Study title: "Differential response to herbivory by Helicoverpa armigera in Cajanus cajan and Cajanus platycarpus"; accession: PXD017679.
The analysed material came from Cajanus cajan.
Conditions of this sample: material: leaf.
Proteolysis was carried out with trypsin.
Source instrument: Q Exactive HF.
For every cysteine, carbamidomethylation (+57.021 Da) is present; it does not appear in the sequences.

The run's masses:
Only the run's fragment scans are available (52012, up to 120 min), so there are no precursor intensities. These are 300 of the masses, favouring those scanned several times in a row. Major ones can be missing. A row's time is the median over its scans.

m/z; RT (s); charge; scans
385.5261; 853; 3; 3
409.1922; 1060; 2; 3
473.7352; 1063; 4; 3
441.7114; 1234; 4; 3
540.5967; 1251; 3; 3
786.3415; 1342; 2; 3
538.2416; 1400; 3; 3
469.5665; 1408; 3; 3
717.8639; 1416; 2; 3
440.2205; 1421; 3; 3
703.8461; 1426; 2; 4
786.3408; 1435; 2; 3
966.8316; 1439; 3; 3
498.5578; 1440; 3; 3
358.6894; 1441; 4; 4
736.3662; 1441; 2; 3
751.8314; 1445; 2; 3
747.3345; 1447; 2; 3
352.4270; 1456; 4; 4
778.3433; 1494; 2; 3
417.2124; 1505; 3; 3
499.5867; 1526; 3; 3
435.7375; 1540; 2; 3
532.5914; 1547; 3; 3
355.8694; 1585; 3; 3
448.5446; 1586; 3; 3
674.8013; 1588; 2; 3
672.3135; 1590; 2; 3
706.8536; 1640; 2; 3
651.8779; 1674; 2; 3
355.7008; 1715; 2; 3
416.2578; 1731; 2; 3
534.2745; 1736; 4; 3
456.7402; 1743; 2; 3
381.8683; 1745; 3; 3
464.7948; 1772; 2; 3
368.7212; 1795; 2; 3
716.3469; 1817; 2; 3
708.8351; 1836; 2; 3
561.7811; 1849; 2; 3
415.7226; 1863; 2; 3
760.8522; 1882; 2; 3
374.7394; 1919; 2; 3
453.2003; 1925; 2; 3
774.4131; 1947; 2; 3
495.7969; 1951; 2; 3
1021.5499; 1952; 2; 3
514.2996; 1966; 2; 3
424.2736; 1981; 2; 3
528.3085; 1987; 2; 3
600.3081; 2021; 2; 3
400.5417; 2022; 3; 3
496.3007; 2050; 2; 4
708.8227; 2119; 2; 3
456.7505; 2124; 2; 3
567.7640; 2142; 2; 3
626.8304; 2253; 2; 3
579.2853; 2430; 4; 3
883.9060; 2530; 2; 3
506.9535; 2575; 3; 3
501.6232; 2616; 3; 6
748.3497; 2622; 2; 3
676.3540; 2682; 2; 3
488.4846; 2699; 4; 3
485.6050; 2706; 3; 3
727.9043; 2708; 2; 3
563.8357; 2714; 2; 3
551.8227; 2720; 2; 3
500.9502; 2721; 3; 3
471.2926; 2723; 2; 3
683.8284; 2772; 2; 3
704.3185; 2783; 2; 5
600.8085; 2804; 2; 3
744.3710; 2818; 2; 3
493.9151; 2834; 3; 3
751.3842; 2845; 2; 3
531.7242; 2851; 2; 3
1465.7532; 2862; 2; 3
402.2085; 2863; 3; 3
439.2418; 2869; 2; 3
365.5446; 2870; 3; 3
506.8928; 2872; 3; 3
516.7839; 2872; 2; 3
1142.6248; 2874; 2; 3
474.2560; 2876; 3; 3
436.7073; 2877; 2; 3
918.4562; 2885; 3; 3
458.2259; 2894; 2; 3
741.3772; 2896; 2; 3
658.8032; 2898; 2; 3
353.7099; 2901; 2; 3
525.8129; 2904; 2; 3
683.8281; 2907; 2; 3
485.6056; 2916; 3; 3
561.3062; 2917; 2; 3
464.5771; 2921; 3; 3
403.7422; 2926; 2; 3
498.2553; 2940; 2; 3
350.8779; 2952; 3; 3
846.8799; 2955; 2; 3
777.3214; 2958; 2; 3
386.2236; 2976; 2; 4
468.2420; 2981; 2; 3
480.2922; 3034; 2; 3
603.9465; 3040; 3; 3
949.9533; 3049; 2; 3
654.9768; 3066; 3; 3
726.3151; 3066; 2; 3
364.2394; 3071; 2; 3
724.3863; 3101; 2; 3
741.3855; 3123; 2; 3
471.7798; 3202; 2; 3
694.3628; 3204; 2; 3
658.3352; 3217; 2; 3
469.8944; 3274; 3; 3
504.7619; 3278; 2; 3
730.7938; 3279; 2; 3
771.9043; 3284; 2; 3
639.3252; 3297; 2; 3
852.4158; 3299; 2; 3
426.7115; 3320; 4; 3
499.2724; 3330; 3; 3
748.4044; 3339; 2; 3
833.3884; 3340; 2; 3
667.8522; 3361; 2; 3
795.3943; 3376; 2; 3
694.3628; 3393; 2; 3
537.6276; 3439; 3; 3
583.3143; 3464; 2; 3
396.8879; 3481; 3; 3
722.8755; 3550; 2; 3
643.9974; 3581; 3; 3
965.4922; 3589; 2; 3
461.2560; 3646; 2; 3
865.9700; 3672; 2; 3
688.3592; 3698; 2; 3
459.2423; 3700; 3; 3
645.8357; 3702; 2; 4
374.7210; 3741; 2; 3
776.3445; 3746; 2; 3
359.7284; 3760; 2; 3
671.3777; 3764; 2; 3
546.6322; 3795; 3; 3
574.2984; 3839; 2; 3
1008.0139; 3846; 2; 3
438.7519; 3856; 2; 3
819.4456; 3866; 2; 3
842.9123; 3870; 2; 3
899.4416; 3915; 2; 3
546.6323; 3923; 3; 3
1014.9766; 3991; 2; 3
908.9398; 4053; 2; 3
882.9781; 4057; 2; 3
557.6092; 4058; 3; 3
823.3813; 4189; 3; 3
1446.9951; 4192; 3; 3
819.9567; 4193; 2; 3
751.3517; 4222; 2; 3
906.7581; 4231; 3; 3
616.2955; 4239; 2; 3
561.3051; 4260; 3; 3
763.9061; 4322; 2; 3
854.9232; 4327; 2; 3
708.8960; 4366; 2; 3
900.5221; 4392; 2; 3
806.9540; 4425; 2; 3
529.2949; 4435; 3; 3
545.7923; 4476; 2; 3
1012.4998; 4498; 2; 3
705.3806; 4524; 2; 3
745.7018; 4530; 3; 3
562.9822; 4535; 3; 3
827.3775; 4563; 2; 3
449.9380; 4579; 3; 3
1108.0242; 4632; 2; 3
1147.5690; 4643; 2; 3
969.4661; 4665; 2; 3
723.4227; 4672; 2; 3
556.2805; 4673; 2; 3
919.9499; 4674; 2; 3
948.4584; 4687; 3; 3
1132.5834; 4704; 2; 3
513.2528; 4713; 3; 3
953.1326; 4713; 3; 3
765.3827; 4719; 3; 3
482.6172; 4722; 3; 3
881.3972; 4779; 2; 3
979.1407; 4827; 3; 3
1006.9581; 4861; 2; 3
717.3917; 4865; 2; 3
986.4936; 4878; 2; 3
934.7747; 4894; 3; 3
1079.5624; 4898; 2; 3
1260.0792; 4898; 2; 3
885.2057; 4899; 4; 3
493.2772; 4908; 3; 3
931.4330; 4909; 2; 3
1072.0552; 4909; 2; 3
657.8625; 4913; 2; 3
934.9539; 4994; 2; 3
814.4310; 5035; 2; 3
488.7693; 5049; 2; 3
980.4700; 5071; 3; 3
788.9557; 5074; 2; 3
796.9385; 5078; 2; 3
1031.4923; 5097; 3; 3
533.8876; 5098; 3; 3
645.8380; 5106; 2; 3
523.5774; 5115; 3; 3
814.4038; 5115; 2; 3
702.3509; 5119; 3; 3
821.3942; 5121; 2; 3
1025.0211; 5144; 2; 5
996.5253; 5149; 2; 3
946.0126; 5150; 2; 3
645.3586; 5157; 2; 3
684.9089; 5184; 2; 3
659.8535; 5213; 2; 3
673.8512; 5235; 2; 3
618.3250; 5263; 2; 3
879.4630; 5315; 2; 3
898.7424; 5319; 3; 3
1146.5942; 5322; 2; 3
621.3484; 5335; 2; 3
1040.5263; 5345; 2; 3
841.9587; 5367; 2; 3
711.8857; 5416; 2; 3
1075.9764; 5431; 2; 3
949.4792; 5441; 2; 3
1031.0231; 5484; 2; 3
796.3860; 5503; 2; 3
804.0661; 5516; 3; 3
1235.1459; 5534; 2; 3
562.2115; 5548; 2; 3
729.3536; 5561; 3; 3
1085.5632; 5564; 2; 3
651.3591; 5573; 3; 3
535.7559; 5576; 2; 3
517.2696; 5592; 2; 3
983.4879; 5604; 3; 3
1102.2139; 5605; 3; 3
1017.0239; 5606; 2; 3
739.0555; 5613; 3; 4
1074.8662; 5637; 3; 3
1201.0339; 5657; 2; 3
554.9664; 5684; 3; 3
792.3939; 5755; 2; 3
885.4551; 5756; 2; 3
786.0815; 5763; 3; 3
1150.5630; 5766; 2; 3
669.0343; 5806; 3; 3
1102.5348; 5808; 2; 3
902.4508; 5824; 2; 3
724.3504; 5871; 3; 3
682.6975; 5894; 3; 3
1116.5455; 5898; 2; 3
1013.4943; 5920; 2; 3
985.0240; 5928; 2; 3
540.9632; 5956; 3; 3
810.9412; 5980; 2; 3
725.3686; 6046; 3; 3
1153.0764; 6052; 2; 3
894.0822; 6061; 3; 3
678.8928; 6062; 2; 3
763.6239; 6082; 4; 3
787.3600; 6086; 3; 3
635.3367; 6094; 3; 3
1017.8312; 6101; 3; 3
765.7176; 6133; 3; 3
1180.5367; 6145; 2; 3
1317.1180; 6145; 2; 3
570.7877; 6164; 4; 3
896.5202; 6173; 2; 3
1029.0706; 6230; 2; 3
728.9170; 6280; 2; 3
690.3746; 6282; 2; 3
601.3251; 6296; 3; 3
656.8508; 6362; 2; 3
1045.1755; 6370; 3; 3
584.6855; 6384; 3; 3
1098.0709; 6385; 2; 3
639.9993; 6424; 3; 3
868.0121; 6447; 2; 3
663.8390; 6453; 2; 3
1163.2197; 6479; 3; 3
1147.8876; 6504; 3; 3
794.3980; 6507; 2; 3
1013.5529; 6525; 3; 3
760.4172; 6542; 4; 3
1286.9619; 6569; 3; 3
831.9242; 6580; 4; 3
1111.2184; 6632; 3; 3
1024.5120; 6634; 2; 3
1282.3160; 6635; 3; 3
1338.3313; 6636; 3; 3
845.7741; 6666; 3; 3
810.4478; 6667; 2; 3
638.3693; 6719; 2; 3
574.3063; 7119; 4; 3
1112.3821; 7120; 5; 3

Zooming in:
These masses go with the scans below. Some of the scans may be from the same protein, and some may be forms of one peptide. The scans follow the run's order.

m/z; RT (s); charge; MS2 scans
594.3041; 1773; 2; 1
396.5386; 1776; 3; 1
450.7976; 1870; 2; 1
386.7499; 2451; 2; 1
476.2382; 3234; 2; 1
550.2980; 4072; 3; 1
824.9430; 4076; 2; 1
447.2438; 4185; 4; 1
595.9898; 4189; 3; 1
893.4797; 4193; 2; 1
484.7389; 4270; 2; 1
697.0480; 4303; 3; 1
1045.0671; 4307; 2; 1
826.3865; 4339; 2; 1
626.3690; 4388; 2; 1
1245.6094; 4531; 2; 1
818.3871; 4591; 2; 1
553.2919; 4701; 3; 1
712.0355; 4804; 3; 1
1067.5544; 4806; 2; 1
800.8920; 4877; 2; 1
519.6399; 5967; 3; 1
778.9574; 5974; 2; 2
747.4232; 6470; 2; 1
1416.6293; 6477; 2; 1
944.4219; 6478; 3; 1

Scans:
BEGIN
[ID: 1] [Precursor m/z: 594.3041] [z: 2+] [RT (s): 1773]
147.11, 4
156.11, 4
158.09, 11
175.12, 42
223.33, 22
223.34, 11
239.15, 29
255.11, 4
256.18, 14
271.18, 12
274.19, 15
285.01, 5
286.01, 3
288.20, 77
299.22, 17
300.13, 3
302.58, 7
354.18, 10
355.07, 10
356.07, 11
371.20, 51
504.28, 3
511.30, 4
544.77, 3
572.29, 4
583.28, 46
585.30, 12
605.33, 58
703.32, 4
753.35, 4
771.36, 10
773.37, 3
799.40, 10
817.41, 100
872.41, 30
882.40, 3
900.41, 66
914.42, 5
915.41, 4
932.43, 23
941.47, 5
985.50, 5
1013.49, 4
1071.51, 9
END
Shortlist:
  VRDPDTSELR (confident, 99%)
What each peak is:
ion	m/z
y1-NH3	158.09
y1	175.12
b2-NH3	239.15
b2	256.18
y2-NH3	271.18
y2	288.20
b3-NH3	354.18
b3	371.20
y4	504.28
y9++	544.77
b5	583.28
prec-H2O++	585.30
y5	605.33
y6-NH3	703.32
b7-H2O	753.35
b7	771.36
y7-H2O	799.40
y7	817.41
a8	872.41
b8-H2O	882.40
b8	900.41
y8-H2O	914.42
y8-NH3	915.41
y8	932.43
a9	985.50
b9	1013.49
y9-NH3	1071.51

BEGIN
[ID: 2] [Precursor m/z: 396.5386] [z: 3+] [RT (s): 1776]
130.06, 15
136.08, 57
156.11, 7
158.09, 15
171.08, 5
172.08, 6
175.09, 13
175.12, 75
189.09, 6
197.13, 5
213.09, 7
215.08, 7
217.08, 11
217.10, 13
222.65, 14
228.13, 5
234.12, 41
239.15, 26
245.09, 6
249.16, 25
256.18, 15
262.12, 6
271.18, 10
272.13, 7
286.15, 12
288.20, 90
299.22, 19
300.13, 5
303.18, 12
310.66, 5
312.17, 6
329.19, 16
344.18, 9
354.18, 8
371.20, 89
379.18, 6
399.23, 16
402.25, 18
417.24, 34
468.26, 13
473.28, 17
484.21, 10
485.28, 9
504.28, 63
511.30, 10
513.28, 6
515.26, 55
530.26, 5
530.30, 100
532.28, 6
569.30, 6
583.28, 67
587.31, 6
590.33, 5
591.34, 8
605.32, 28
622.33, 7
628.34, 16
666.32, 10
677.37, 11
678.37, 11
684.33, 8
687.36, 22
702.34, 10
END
The same neutral mass as scan 1, in a different charge state and at about the same time. The peaks in common include scan 1's b2, b3, b5, y1, y2, y4 and y5.
Shortlist:
  VRDPDTSELR (confident, 99%)
What each peak is:
ion	m/z
y1-NH3	158.09
internal-TS-H2O	171.08
y1	175.12
internal-TS	189.09
internal-DP	213.09
internal-DT	217.08
b2-NH3	239.15
b2	256.18
y2-NH3	271.18
internal-RD	272.13
y2	288.20
b3-NH3	354.18
b3	371.20
y3-H2O	399.23
y3	417.24
b4	468.26
internal-RDPD	484.21
y4	504.28
b5	583.28
y5-H2O	587.31
y5	605.32
b6-H2O	666.32
b6	684.33
y6-H2O	702.34

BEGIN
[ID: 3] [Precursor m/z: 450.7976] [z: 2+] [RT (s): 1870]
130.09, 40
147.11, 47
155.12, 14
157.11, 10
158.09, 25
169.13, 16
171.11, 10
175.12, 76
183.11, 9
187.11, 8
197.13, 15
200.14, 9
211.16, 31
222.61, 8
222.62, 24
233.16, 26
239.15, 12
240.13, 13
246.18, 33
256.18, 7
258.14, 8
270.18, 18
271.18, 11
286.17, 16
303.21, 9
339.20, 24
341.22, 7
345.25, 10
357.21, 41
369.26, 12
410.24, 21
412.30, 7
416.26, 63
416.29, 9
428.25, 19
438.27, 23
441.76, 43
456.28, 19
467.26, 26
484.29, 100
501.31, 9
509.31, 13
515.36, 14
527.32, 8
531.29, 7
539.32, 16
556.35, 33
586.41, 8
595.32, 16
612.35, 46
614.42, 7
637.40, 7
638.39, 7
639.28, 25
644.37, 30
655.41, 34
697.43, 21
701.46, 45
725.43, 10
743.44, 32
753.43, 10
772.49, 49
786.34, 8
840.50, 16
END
Shortlist:
  KASVVAVVK (confident, 99%)
What each peak is:
ion	m/z
y1-NH3	130.09
y1	147.11
b2-NH3	183.11
b2	200.14
internal-ASV-H2O	240.13
y2	246.18
internal-ASV	258.14
internal-VVA	270.18
internal-SVV	286.17
y3	345.25
internal-ASVV	357.21
y4	416.29
y5	515.36
b6-NH3	539.32
b6	556.35
y6	614.42
b7-H2O	637.40
b7-NH3	638.39
b7	655.41
y7	701.46
y8	772.49
Apparently also in the isolation window: RVIDQIR (2+, m/z 450.28): y1 175.12, b2 256.18, b3 369.26, y3 416.26, b4 484.29, y4 531.29, b5 612.35, y5 644.37, b6 725.43, y6 743.44

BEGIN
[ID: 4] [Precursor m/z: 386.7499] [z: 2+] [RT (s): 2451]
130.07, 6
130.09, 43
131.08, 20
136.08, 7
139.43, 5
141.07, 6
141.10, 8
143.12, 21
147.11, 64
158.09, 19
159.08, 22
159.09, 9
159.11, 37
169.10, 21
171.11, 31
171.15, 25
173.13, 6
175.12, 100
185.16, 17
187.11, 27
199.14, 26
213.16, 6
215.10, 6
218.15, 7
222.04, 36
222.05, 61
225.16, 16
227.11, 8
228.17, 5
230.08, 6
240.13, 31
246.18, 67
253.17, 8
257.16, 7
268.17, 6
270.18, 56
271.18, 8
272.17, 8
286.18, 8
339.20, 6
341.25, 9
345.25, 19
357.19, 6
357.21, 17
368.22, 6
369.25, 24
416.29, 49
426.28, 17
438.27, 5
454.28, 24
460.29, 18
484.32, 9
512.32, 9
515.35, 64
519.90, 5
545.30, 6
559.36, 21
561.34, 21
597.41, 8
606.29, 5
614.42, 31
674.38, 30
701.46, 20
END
Relative to scan 3, this peptide measures about 128.10 Da lighter. Recurring here: that scan's y1, y2, y3, y4, y5, y6 and y7.
Shortlist:
  ASVVAVVK (confident, 99%)
What each peak is:
ion	m/z
y1-NH3	130.09
a2	131.08
b2-H2O	141.07
y1	147.11
b2	159.08
y2-H2O	228.17
b3-H2O	240.13
y2	246.18
internal-SVV-H2O	268.17
internal-VVA	270.18
internal-SVV	286.18
b4-H2O	339.20
y3	345.25
b4	357.21
internal-VVAV	369.25
y4	416.29
y5	515.35
y6	614.42
y7	701.46

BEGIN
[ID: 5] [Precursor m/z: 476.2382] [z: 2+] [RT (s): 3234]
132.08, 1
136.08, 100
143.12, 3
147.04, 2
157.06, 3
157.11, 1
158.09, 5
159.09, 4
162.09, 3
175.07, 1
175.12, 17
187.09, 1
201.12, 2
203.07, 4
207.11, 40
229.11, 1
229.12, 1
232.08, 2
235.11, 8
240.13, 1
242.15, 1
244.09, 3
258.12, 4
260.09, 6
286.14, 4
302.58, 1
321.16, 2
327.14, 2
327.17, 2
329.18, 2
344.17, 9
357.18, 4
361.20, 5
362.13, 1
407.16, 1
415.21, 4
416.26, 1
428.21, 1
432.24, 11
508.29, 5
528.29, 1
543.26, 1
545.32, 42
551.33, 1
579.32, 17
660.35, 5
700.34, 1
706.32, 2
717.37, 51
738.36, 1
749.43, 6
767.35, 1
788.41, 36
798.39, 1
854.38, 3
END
Shortlist:
  YAGDIAWR (confident, 99%)
What each peak is:
ion	m/z
immonium Y	136.08
y1-H2O	157.11
y1-NH3	158.09
immonium W	159.09
y1	175.12
internal-DI-CO	201.12
a2	207.11
internal-DI	229.12
b2	235.11
internal-AGD	244.09
internal-AW	258.12
internal-GDI	286.14
y2-NH3	344.17
internal-AGDI	357.18
y2	361.20
b4	407.16
y3-NH3	415.21
y3	432.24
y4-NH3	528.29
y4	545.32
y5	660.35
y6-NH3	700.34
y6	717.37
y7	788.41

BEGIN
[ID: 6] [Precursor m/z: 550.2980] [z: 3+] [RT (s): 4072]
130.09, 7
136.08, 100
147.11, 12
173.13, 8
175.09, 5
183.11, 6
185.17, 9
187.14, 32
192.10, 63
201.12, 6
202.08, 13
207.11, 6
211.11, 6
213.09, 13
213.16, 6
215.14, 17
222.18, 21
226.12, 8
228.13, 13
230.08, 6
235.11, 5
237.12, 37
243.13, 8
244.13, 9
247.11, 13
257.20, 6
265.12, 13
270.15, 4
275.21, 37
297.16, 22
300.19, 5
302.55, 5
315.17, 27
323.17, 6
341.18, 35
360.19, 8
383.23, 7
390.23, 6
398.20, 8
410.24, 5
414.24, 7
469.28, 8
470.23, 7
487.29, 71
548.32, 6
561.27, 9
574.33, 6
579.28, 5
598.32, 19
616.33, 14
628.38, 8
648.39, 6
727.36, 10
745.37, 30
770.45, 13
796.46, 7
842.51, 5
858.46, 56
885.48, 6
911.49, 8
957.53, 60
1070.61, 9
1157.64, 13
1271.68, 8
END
Shortlist:
  YTLNSIVLEEPDKK (confident, 99%)
What each peak is:
ion	m/z
y1-NH3	130.09
immonium Y	136.08
y1	147.11
internal-SI-CO	173.13
internal-SI-H2O	183.11
internal-IV-CO	185.17
internal-TL-CO	187.14
internal-SI	201.12
internal-NS	202.08
internal-PD	213.09
internal-IV	213.16
internal-TL	215.14
internal-LN	228.13
a2	237.12
internal-LE	243.13
internal-DK	244.13
b2-H2O	247.11
y2-H2O	257.20
b2	265.12
y2	275.21
internal-LNS-H2O	297.16
internal-SIV	300.19
internal-LNS	315.17
internal-PDK	341.18
b3-H2O	360.19
y3	390.23
internal-NSIV	414.24
y4-H2O	469.28
internal-EPDK	470.23
y4	487.29
b5-H2O	561.27
b5	579.28
y5-H2O	598.32
y5	616.33
y6-H2O	727.36
y6	745.37
y7	858.46
y8	957.53
y9	1070.61
y10	1157.64
y11	1271.68

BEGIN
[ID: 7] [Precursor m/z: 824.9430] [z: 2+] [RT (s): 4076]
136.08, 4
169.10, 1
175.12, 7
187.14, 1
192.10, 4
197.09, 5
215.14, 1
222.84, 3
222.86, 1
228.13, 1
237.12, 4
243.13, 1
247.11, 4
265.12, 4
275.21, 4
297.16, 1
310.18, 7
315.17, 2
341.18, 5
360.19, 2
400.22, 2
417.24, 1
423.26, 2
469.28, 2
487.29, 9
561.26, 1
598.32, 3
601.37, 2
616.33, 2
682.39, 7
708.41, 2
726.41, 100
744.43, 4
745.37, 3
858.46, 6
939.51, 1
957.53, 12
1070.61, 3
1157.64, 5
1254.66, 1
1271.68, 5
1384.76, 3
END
Same neutral mass as scan 6, in a different charge state and at about the same time. The peaks in common include that scan's y4, y5, y6, y7, y8, y9, y10 and y11.
Shortlist:
  YTLNSIVLEEPDKK (confident, 99%)
What each peak is:
ion	m/z
immonium Y	136.08
a2	237.12
b2-H2O	247.11
b2	265.12
y2	275.21
internal-LNS-H2O	297.16
internal-LNS	315.17
internal-PDK	341.18
b3-H2O	360.19
y4-H2O	469.28
y4	487.29
b5-H2O	561.26
y5-H2O	598.32
y5	616.33
y6	745.37
y7	858.46
y8-H2O	939.51
y8	957.53
y9	1070.61
y10	1157.64
y11-NH3	1254.66
y11	1271.68
y12	1384.76

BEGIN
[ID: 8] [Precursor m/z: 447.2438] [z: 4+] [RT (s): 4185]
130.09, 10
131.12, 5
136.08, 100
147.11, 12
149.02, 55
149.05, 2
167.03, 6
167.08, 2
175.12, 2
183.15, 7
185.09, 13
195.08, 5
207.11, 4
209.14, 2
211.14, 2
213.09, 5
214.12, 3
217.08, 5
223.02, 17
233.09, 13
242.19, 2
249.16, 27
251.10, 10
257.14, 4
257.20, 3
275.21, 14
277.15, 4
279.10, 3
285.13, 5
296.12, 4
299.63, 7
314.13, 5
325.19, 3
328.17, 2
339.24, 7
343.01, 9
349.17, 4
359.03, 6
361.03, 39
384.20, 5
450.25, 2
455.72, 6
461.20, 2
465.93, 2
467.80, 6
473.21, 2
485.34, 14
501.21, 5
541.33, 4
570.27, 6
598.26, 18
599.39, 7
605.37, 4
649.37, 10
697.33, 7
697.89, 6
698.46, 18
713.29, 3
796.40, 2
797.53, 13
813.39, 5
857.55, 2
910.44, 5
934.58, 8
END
Shortlist:
  LYDPSEFHVVNPLKK (confident, 99%)
What each peak is:
ion	m/z
y1-NH3	130.09
immonium Y	136.08
y1	147.11
internal-PS-H2O	167.08
internal-PL-CO	183.15
internal-PS	185.09
internal-PL	211.14
internal-DP	213.09
internal-VN	214.12
internal-SE	217.08
internal-LK	242.19
a2	249.16
internal-YD-CO	251.10
internal-FH-CO	257.14
y2-H2O	257.20
y2	275.21
b2	277.15
internal-YD	279.10
internal-FH	285.13
internal-PSE-H2O	296.12
internal-PSE	314.13
internal-NPL	325.19
internal-PLK	339.24
internal-FHV	384.20
internal-HVVN	450.25
internal-PSEF	461.20
y8++	467.80
y4	485.34
internal-SEFH	501.21
y9++	541.33
internal-PSEFH	598.26
y5	599.39
y11++	649.37
internal-PSEFHV	697.33
y12++	697.89
y6	698.46
y7	797.53
y8	934.58

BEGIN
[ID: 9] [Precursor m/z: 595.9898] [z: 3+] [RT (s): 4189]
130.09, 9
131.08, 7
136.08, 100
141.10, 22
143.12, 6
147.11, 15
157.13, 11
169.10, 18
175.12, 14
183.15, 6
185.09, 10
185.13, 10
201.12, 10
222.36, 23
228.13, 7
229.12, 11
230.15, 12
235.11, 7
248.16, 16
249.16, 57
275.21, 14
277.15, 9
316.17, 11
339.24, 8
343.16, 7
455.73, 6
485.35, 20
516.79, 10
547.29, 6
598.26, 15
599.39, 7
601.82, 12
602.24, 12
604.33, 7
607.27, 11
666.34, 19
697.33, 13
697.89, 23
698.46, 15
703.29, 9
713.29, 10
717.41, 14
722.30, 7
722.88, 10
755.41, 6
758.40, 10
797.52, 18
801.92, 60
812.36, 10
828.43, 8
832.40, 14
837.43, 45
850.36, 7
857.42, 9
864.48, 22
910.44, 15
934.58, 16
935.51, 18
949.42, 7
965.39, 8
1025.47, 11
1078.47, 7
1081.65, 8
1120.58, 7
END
The same neutral mass as scan 8, in a different charge state and at about the same time. Shared peaks include that scan's y1, y2, y4, y5, y6, y7, y8 and y12++.
Shortlist:
  LYDPSEFHVVNPLKK (confident, 99%)
What each peak is:
ion	m/z
y1-NH3	130.09
immonium Y	136.08
y1	147.11
a2	249.16
y2	275.21
b2	277.15
internal-PLK	339.24
y4	485.35
internal-PSEFH	598.26
y5	599.39
internal-PSEFHV	697.33
y12++	697.89
y6	698.46
y13++	755.41
y7	797.52
y14-NH3++	828.43
y8	934.58
y9	1081.65

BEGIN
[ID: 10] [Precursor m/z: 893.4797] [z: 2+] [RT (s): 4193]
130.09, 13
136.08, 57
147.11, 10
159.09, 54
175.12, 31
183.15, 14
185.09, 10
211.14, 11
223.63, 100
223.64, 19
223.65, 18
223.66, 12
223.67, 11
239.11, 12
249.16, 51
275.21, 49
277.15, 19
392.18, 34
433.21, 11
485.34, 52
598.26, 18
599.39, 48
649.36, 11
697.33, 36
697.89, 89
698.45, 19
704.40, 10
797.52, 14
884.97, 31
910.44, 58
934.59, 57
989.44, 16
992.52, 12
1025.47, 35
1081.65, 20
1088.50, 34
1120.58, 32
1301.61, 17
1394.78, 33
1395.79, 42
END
Same neutral mass as scan 8, in a different charge state and at about the same time. Recurring here: scan 8's y2, y4, y5, y6, y7, y8, y11++ and y12++.
Shortlist:
  LYDPSEFHVVNPLKK (confident, 99%)
What each peak is:
ion	m/z
y1-NH3	130.09
immonium Y	136.08
y1	147.11
internal-PL-CO	183.15
internal-PS	185.09
internal-PL	211.14
a2	249.16
y2	275.21
b2	277.15
b3	392.18
y4	485.34
internal-PSEFH	598.26
y5	599.39
y11++	649.36
internal-PSEFHV	697.33
y12++	697.89
y6	698.45
y7	797.52
prec-NH3++	884.97
y8	934.59
b8	989.44
y9	1081.65
b9	1088.50
b11	1301.61
y12	1394.78
y12 isotope	1395.79

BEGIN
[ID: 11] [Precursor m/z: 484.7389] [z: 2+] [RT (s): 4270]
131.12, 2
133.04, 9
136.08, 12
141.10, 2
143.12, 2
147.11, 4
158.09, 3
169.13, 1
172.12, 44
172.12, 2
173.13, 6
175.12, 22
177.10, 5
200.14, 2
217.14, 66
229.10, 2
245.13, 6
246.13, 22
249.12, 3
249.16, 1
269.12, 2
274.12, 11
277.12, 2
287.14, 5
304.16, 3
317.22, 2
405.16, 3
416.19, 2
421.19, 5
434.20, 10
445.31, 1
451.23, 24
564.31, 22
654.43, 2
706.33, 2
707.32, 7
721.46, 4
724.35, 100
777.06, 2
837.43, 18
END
Shortlist:
  MICIFER (confident, 99%)
What each peak is:
ion	m/z
immonium C(cam)	133.04
y1-NH3	158.09
y1	175.12
a2	217.14
b2	245.13
internal-IC-CO	246.13
internal-FE-CO	249.12
internal-IC	274.12
internal-FE	277.12
y2-NH3	287.14
y2	304.16
b3	405.16
internal-CIF	421.19
y3-NH3	434.20
y3	451.23
y4	564.31
y5-H2O	706.33
y5-NH3	707.32
y5	724.35
y6	837.43

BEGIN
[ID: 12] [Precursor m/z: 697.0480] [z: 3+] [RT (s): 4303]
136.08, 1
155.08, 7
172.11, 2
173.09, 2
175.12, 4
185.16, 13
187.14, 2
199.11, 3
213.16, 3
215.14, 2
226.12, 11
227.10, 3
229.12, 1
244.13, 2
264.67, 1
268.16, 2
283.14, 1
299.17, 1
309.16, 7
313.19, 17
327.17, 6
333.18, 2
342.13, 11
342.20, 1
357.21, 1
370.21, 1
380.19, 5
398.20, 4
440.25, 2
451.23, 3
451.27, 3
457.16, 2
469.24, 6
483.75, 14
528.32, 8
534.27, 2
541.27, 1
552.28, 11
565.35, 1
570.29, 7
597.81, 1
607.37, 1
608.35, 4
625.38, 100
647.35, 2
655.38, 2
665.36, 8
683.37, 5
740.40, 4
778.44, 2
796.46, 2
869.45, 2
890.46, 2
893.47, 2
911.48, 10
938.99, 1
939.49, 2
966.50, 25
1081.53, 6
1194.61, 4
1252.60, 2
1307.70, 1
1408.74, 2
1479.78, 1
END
Shortlist:
  LVPGATAATLLDPEDPPQKR (confident, 99%)
What each peak is:
ion	m/z
internal-PG	155.08
internal-AT	173.09
y1	175.12
a2	185.16
internal-TL-CO	187.14
internal-PE-CO	199.11
b2	213.16
internal-TL	215.14
internal-PQ	226.12
internal-PE	227.10
internal-LD	229.12
internal-ATA	244.13
y4++	264.67
y5++	313.19
internal-PGAT	327.17
internal-DPE	342.13
internal-LLD	342.20
internal-AATL	357.21
internal-PGATA	398.20
internal-PPQK	451.27
internal-DPED	457.16
internal-PGATAA	469.24
y8++	483.75
y4	528.32
y9++	541.27
y10++	597.81
y5-NH3	608.35
y5	625.38
y6	740.40
y7	869.45
y17++	890.46
y18++	938.99
y18++ isotope	939.49
y8	966.50
y9	1081.53
y10	1194.61
y11	1307.70
y12	1408.74
y13	1479.78

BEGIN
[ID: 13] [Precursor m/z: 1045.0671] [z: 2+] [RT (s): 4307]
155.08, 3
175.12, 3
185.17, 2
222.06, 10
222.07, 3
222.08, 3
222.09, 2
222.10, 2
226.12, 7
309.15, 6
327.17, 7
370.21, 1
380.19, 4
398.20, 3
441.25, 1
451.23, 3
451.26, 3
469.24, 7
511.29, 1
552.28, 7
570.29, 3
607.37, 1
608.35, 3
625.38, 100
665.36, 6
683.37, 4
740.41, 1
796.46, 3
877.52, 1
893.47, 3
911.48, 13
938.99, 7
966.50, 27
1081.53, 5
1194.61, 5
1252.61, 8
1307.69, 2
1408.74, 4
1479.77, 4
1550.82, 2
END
The same neutral mass as scan 12, in a different charge state and at about the same time. Shared peaks include that scan's y6, y8, y9, y10, y11, y12, y13 and y18++.
Shortlist:
  LVPGATAATLLDPEDPPQKR (confident, 99%)
What each peak is:
ion	m/z
internal-PG	155.08
y1	175.12
a2	185.17
internal-PQ	226.12
internal-PGAT	327.17
internal-PGATA	398.20
internal-PPQK	451.26
internal-PGATAA	469.24
y5-NH3	608.35
y5	625.38
y6	740.41
b10-H2O	877.52
y18++	938.99
y8	966.50
y9	1081.53
y10	1194.61
y11	1307.69
y12	1408.74
y13	1479.77
y14	1550.82

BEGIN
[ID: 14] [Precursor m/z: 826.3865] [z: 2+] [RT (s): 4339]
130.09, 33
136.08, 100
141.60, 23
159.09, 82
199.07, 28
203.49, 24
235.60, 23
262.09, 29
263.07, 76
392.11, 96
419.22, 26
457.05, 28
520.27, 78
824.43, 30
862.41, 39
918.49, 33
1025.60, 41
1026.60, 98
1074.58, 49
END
Shortlist:
  M[+15.9949]DEWGVDVAITGSQK (probable, 90%)
What each peak is:
ion	m/z
y1-NH3	130.09
immonium W	159.09
b2-CH4SO	199.07
b2	263.07
b3	392.11
y4	419.22
y5	520.27
y9	918.49
y11	1074.58

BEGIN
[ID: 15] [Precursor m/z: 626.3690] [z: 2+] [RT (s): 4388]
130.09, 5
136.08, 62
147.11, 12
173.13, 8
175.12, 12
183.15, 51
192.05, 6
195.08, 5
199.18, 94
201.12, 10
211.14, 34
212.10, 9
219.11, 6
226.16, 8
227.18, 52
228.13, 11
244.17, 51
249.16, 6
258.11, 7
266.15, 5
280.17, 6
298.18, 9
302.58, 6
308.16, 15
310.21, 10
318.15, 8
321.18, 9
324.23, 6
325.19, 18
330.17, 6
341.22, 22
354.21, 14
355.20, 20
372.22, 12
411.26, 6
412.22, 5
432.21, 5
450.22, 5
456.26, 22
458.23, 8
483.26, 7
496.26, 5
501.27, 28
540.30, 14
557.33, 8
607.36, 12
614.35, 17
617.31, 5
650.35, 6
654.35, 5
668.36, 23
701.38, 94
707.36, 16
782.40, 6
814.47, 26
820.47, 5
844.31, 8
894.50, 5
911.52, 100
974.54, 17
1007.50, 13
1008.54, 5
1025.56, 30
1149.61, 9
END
Shortlist:
  LLNPISLEQPK (confident, 99%)
What each peak is:
ion	m/z
y1-NH3	130.09
y1	147.11
internal-IS-CO	173.13
internal-PI-CO	183.15
a2	199.18
internal-IS	201.12
internal-PI	211.14
internal-NP	212.10
y2-H2O	226.16
b2	227.18
internal-LN	228.13
y2	244.17
internal-EQ	258.11
internal-PIS-H2O	280.17
internal-PIS	298.18
internal-LNP	325.19
internal-SLE	330.17
b3	341.22
y3-H2O	354.21
y3-NH3	355.20
y3	372.22
internal-PISL	411.26
internal-NPIS	412.22
y8++	456.26
internal-SLEQ	458.23
y4-H2O	483.26
y4	501.27
internal-PISLE	540.30
y5	614.35
internal-PISLEQ	668.36
y6	701.38
y7	814.47
y8-NH3	894.50
y8	911.52
y9-NH3	1008.54
y9	1025.56

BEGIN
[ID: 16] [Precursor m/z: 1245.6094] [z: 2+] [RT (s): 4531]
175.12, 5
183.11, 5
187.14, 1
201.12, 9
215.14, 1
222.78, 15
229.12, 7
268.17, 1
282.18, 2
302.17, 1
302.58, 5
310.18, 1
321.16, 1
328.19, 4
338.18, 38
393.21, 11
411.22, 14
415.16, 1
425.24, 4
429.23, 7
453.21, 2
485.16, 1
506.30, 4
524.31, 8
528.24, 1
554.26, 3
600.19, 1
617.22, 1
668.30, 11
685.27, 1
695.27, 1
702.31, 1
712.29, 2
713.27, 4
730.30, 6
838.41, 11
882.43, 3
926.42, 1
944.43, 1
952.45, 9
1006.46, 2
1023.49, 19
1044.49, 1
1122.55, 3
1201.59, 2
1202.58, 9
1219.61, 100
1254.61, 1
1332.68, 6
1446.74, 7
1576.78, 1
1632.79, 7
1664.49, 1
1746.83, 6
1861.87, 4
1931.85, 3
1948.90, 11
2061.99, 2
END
Shortlist:
  EVVTISDNGENIPVANGINTDYR (confident, 99%)
What each peak is:
ion	m/z
y1	175.12
internal-TI-CO	187.14
a2	201.12
internal-TI	215.14
b2	229.12
internal-PVA	268.17
internal-TIS	302.17
b3-H2O	310.18
y2-NH3	321.16
b3	328.19
y2	338.18
b4-H2O	411.22
internal-NGEN	415.16
b4	429.23
y3	453.21
b5-H2O	524.31
y4	554.26
y5	668.30
y7	838.41
y8	952.45
y9-NH3	1006.46
y9	1023.49
b10	1044.49
y10	1122.55
y11-H2O	1201.59
y11-NH3	1202.58
y11	1219.61
y12	1332.68
y13	1446.74
y15	1632.79
y16	1746.83
y17	1861.87
y18-NH3	1931.85
y18	1948.90
y19	2061.99

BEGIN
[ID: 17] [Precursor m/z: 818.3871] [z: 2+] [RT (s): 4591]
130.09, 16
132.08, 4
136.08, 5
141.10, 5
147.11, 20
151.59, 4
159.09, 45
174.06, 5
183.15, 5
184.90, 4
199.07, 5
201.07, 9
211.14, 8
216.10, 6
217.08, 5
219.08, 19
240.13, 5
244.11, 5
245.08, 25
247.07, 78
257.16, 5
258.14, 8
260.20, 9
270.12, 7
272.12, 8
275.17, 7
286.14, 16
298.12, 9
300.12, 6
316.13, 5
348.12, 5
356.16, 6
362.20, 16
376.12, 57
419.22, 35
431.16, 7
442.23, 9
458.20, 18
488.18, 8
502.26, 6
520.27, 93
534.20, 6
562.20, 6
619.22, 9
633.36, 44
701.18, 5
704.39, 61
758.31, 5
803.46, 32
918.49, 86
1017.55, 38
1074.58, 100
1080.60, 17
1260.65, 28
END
Relative to scan 14, this peptide measures about 16.00 Da lighter. Shared peaks include that scan's y4, y5, y9 and y11. Moved by the same mass: scan 14's b2 to 247.07, b3 to 376.12.
Shortlist:
  MDEWGVDVAITGSQK (confident, 99%)
What each peak is:
ion	m/z
y1-NH3	130.09
y1	147.11
immonium W	159.09
internal-SQ	216.10
internal-DE-CO	217.08
a2	219.08
internal-WG	244.11
internal-DE	245.08
b2	247.07
y2-H2O	257.16
y2-NH3	258.14
internal-GVD	272.12
y2	275.17
internal-DVA	286.14
internal-EW-H2O	298.12
internal-EW	316.13
a3	348.12
y3	362.20
b3	376.12
y4	419.22
internal-DEW	431.16
internal-WGVD	458.20
internal-DEWG	488.18
y5-H2O	502.26
y5	520.27
a4	534.20
b4	562.20
b5	619.22
y6	633.36
y7	704.39
y8	803.46
y9	918.49
y10	1017.55
y11	1074.58
y12	1260.65

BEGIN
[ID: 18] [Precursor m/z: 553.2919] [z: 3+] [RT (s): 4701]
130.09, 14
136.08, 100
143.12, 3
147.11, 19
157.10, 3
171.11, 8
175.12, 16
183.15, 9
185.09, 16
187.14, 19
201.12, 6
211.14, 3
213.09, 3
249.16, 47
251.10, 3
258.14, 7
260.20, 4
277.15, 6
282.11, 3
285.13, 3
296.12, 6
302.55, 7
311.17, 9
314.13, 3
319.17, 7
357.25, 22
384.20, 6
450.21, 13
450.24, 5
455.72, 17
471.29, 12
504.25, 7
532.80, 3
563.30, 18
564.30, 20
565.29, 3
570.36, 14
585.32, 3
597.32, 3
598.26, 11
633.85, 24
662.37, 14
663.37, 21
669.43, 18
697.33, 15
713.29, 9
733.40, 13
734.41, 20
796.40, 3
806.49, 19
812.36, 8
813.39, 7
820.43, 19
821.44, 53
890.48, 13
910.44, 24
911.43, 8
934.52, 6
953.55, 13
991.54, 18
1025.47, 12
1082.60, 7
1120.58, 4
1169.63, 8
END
Against scan 10, this peptide measures about 128.09 Da lighter. The peaks in common include scan 10's b2 and y1. Shifted by that mass: that scan's y4 to 357.25 (y3 here), y5 to 471.29 (y4 here), y6 to 570.36 (y5 here), y7 to 669.43 (y6 here), y8 to 806.49 (y7 here).
Shortlist:
  LYDPSEFHVVNPLK (confident, 99%)
What each peak is:
ion	m/z
y1-NH3	130.09
immonium Y	136.08
y1	147.11
a2	249.16
y2	260.20
b2	277.15
internal-PSE-H2O	296.12
internal-VNP	311.17
internal-PSE	314.13
y3	357.25
internal-FHV	384.20
internal-HVVN	450.24
y4	471.29
y9-H2O++	532.80
y5	570.36
y10++	585.32
internal-PSEFH	598.26
y11++	633.85
y6	669.43
internal-PSEFHV	697.33
y7	806.49
y8	953.55
y9	1082.60
y10	1169.63
Apparently also in the isolation window: LGLSAVIMGSR (2+, m/z 552.32): b2 171.11, y1 175.12, y3 319.17, y4 450.21, y5 563.30, y6 662.37, y7 733.40, y8 820.43

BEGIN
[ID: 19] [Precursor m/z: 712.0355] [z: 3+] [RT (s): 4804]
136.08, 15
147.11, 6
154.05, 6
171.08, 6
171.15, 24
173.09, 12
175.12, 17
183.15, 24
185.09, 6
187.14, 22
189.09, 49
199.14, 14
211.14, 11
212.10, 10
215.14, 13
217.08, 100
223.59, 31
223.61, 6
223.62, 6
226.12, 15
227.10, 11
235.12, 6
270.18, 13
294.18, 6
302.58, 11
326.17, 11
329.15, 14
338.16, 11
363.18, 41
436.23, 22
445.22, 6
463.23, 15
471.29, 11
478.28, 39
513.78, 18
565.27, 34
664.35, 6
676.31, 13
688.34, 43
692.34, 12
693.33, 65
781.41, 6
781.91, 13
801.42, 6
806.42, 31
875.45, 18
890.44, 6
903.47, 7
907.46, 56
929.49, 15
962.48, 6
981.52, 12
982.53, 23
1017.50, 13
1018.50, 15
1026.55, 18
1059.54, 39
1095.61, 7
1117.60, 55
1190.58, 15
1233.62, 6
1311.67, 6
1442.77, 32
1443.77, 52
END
Shortlist:
  SEIPQHPLDPLTIQEFNR (confident, 99%)
What each peak is:
ion	m/z
y1	175.12
internal-IP-CO	183.15
internal-LT-CO	187.14
a2	189.09
internal-IP	211.14
internal-LT	215.14
b2	217.08
internal-PQ	226.12
internal-HP	235.12
internal-PLD	326.17
internal-PQH	363.18
y3	436.23
internal-HPLD	463.23
y4	565.27
y11-H2O++	664.35
y5-NH3	676.31
internal-PQHPLD	688.34
b6	692.34
y5	693.33
y13-H2O++	781.41
y6	806.42
y7-NH3	890.44
y7	907.46
b9	1017.50
b9 isotope	1018.50
y9	1117.60
y12	1442.77
y12 isotope	1443.77

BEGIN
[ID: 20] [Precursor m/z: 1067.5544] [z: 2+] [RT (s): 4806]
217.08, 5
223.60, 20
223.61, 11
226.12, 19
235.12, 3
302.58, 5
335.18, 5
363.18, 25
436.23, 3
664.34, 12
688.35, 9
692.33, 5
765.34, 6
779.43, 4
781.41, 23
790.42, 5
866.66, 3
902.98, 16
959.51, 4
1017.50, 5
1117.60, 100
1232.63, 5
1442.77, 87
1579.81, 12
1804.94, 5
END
The same neutral mass as scan 19, at another charge and at about the same time. The peaks in common include scan 19's b2, b6, b9, y3, y9 and y12.
Shortlist:
  SEIPQHPLDPLTIQEFNR (probable, 90%)
What each peak is:
ion	m/z
b2	217.08
internal-PQ	226.12
internal-HP	235.12
internal-PQH	363.18
y3	436.23
a6	664.34
internal-PQHPLD	688.35
b6	692.33
y13-H2O++	781.41
y13++	790.42
y15++	902.98
y16++	959.51
b9	1017.50
y9	1117.60
y10	1232.63
y12	1442.77
y13	1579.81
y15	1804.94

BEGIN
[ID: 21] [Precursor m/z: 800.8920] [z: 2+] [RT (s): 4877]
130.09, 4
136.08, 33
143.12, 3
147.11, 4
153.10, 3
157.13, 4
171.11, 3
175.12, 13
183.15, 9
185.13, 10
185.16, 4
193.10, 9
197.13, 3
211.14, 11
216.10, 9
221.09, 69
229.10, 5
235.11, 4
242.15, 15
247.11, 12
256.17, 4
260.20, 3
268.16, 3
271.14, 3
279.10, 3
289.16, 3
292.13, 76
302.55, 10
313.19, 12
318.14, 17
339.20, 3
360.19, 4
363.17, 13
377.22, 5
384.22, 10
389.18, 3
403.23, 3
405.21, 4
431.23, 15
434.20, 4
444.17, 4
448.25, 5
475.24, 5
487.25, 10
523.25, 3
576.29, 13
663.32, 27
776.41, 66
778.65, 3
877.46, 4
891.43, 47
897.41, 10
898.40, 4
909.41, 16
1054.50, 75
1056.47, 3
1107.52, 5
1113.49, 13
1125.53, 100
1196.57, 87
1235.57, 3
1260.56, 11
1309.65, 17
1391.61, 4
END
Shortlist:
  YGALAAYDLSTWNR (confident, 99%)
What each peak is:
ion	m/z
immonium Y	136.08
internal-AL-CO	157.13
y1	175.12
internal-AL	185.13
a2	193.10
b2	221.09
internal-AY	235.11
internal-GAL	242.15
internal-ALA	256.17
internal-YD	279.10
y2	289.16
b3	292.13
internal-GALA	313.19
a4	377.22
b4	405.21
y3	475.24
y4	576.29
y5	663.32
y6	776.41
y7	891.43
y8	1054.50
y9-H2O	1107.52
y9	1125.53
y10	1196.57
y11	1309.65

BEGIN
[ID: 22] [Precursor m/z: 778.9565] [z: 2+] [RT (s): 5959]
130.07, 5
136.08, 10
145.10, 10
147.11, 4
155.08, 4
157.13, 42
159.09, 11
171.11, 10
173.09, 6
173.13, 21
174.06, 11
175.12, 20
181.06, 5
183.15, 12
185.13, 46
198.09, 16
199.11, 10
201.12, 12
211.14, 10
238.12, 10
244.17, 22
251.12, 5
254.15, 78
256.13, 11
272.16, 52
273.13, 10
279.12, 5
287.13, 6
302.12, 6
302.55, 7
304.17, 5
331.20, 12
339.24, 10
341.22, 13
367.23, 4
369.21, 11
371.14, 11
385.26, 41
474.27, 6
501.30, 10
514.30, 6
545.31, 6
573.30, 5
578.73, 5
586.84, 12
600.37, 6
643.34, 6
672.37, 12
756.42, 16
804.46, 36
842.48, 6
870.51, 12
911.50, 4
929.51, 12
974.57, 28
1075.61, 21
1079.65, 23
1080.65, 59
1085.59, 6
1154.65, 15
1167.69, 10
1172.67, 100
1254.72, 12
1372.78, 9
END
Shortlist:
  ALSLPTGIGFVVASPK (confident, 99%)
What each peak is:
ion	m/z
y1	147.11
a2	157.13
internal-GI	171.11
internal-LS-CO	173.13
internal-LP-CO	183.15
b2	185.13
internal-PT	199.11
internal-LS	201.12
internal-LP	211.14
internal-PTG-H2O	238.12
y2	244.17
b3-H2O	254.15
internal-PTG	256.13
b3	272.16
internal-GFV	304.17
y3	331.20
b4-H2O	367.23
internal-LPTG	369.21
y5	501.30
internal-PTGIGF	573.30
y12++	586.84
y6	600.37
y8	804.46
y10	974.57
y11	1075.61
y12-H2O	1154.65
y12	1172.67
y14	1372.78

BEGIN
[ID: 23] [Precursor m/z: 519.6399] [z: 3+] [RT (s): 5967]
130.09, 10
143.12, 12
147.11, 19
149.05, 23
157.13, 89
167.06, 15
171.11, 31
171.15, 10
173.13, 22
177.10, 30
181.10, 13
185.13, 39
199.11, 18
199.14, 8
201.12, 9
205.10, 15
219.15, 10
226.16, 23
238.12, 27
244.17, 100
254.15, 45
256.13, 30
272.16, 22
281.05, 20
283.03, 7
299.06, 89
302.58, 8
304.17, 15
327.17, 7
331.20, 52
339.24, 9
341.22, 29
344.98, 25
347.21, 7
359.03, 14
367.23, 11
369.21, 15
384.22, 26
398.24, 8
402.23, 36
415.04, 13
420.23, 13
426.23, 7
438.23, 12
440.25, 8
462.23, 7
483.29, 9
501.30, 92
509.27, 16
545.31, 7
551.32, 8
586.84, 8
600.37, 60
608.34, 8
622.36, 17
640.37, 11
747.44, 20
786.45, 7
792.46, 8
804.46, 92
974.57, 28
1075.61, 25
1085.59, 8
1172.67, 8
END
The same neutral mass as scan 22, in a different charge state and at about the same time. Recurring here: scan 22's y3, y5, y6, y8, y10, y11, y12 and y12++.
Shortlist:
  ALSLPTGIGFVVASPK (confident, 99%)
What each peak is:
ion	m/z
y1-NH3	130.09
internal-GI-CO	143.12
y1	147.11
a2	157.13
internal-GI	171.11
internal-VV-CO	171.15
internal-LS-CO	173.13
internal-GF-CO	177.10
internal-PT-H2O	181.10
b2	185.13
internal-PT	199.11
internal-VV	199.14
internal-LS	201.12
internal-GF	205.10
y2-H2O	226.16
internal-PTG-H2O	238.12
y2	244.17
b3-H2O	254.15
internal-PTG	256.13
b3	272.16
internal-GFV	304.17
y3	331.20
b4-H2O	367.23
internal-LPTG	369.21
y4-H2O	384.22
y4	402.23
internal-PTGIG	426.23
y5-H2O	483.29
y5	501.30
y12++	586.84
y6	600.37
b7-H2O	622.36
b7	640.37
y7	747.44
y8-H2O	786.45
b9-H2O	792.46
y8	804.46
y10	974.57
y11	1075.61
y12	1172.67

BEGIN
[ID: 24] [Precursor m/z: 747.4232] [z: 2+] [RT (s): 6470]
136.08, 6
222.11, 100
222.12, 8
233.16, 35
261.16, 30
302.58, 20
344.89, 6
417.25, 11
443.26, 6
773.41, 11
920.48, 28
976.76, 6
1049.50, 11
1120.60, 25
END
Shortlist:
  FLISLFEGGLAQAK (probable, 90%)
What each peak is:
ion	m/z
a2	233.16
b2	261.16
y4	417.25
b4-H2O	443.26
y8	773.41
y9	920.48
y11	1120.60

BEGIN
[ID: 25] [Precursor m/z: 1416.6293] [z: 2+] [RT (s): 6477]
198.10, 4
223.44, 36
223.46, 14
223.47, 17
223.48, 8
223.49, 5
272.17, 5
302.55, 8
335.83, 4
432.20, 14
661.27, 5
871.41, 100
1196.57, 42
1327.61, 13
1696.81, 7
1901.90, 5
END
Shortlist:
  TYMDAGEYGFGLQAMPLDPLNDCPR with an M+1 precursor (probable, 90%)
What each peak is:
ion	m/z
y2	272.17
y3	432.20
y5	661.27
y7	871.41
y10	1196.57
y11	1327.61
y15	1696.81

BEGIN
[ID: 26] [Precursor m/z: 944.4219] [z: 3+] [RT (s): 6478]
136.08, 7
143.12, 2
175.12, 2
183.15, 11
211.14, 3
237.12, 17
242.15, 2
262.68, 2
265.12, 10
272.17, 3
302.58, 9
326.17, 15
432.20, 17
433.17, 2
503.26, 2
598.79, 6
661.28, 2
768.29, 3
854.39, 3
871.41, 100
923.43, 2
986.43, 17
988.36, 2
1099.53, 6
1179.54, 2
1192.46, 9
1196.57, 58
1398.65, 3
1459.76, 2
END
Shortlist:
  TYMDAGEYGFGLQAMPLDPLNDCPR (confident, 99%)
What each peak is:
ion	m/z
immonium Y	136.08
y1	175.12
internal-PL-CO	183.15
internal-PL	211.14
a2	237.12
internal-LQ	242.15
b2	265.12
y2	272.17
internal-PLD	326.17
y3	432.20
y10++	598.79
y5	661.28
b7	768.29
y7-NH3	854.39
y7	871.41
y8	986.43
b9	988.36
y9	1099.53
y10-NH3	1179.54
b11	1192.46
y10	1196.57
y12	1398.65

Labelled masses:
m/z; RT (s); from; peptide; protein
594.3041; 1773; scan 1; VRDPDTSELR; Amine oxidase (A0A151SZV1)
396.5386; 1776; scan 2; VRDPDTSELR; Amine oxidase (A0A151SZV1)
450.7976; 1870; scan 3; KASVVAVVK; Amine oxidase (A0A151SZV1)
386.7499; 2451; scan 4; ASVVAVVK; Amine oxidase (A0A151SZV1)
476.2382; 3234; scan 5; YAGDIAWR; Amine oxidase (A0A151SZV1)
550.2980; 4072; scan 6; YTLNSIVLEEPDKK; Amine oxidase (A0A151SZV1)
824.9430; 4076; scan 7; YTLNSIVLEEPDKK; Amine oxidase (A0A151SZV1)
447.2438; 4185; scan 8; LYDPSEFHVVNPLKK; Amine oxidase (A0A151SZV1)
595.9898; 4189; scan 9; LYDPSEFHVVNPLKK; Amine oxidase (A0A151SZV1)
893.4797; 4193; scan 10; LYDPSEFHVVNPLKK; Amine oxidase (A0A151SZV1)
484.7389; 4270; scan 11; MICIFER; Amine oxidase (A0A151SZV1)
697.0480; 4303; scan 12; LVPGATAATLLDPEDPPQKR; Amine oxidase (A0A151SZV1)
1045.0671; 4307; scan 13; LVPGATAATLLDPEDPPQKR; Amine oxidase (A0A151SZV1)
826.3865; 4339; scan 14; M[+15.9949]DEWGVDVAITGSQK; alanine--glyoxylate transaminase (A0A151T1I8)
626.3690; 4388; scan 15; LLNPISLEQPK; Amine oxidase (A0A151SZV1)
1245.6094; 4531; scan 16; EVVTISDNGENIPVANGINTDYR; Amine oxidase (A0A151SZV1)
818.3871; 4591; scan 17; MDEWGVDVAITGSQK; alanine--glyoxylate transaminase (A0A151T1I8)
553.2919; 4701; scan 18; LYDPSEFHVVNPLK; Amine oxidase (A0A151SZV1)
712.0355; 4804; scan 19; SEIPQHPLDPLTIQEFNR; Amine oxidase (A0A151SZV1)
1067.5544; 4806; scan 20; SEIPQHPLDPLTIQEFNR; Amine oxidase (A0A151SZV1)
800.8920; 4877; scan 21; YGALAAYDLSTWNR; Uncharacterized protein (A0A151SJZ6)
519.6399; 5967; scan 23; ALSLPTGIGFVVASPK; alanine--glyoxylate transaminase (A0A151T1I8)
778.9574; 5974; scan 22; ALSLPTGIGFVVASPK; alanine--glyoxylate transaminase (A0A151T1I8)
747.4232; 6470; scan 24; FLISLFEGGLAQAK; Uncharacterized protein (A0A151SJZ6)
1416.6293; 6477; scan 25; TYMDAGEYGFGLQAMPLDPLNDCPR with an M+1 precursor; Amine oxidase (A0A151SZV1)
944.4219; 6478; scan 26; TYMDAGEYGFGLQAMPLDPLNDCPR; Amine oxidase (A0A151SZV1)

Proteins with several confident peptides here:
- Scans 1, 2, 3, 4, 5, 6, 7, 8, 9, 10, 11, 12, 13, 15, 16, 18, 19, 20, 25 and 26: 13 peptides of Amine oxidase (KK1_015779, A0A151SZV1). These scans cover residues 72-89, 106-119, 134-142, 254-276, 288-298, 333-342, 368-392, 414-428, 575-589 and 600-619 of its 728 residues.
- Scans 14, 17, 22 and 23: 2 peptides of alanine--glyoxylate transaminase (KK1_023265, A0A151T1I8). These scans cover residues 187-217 of its 401 residues.
- Scans 21 and 24: 2 peptides of Uncharacterized protein (KK1_001287, A0A151SJZ6). These scans cover residues 57-70 and 122-135 of its 324 residues.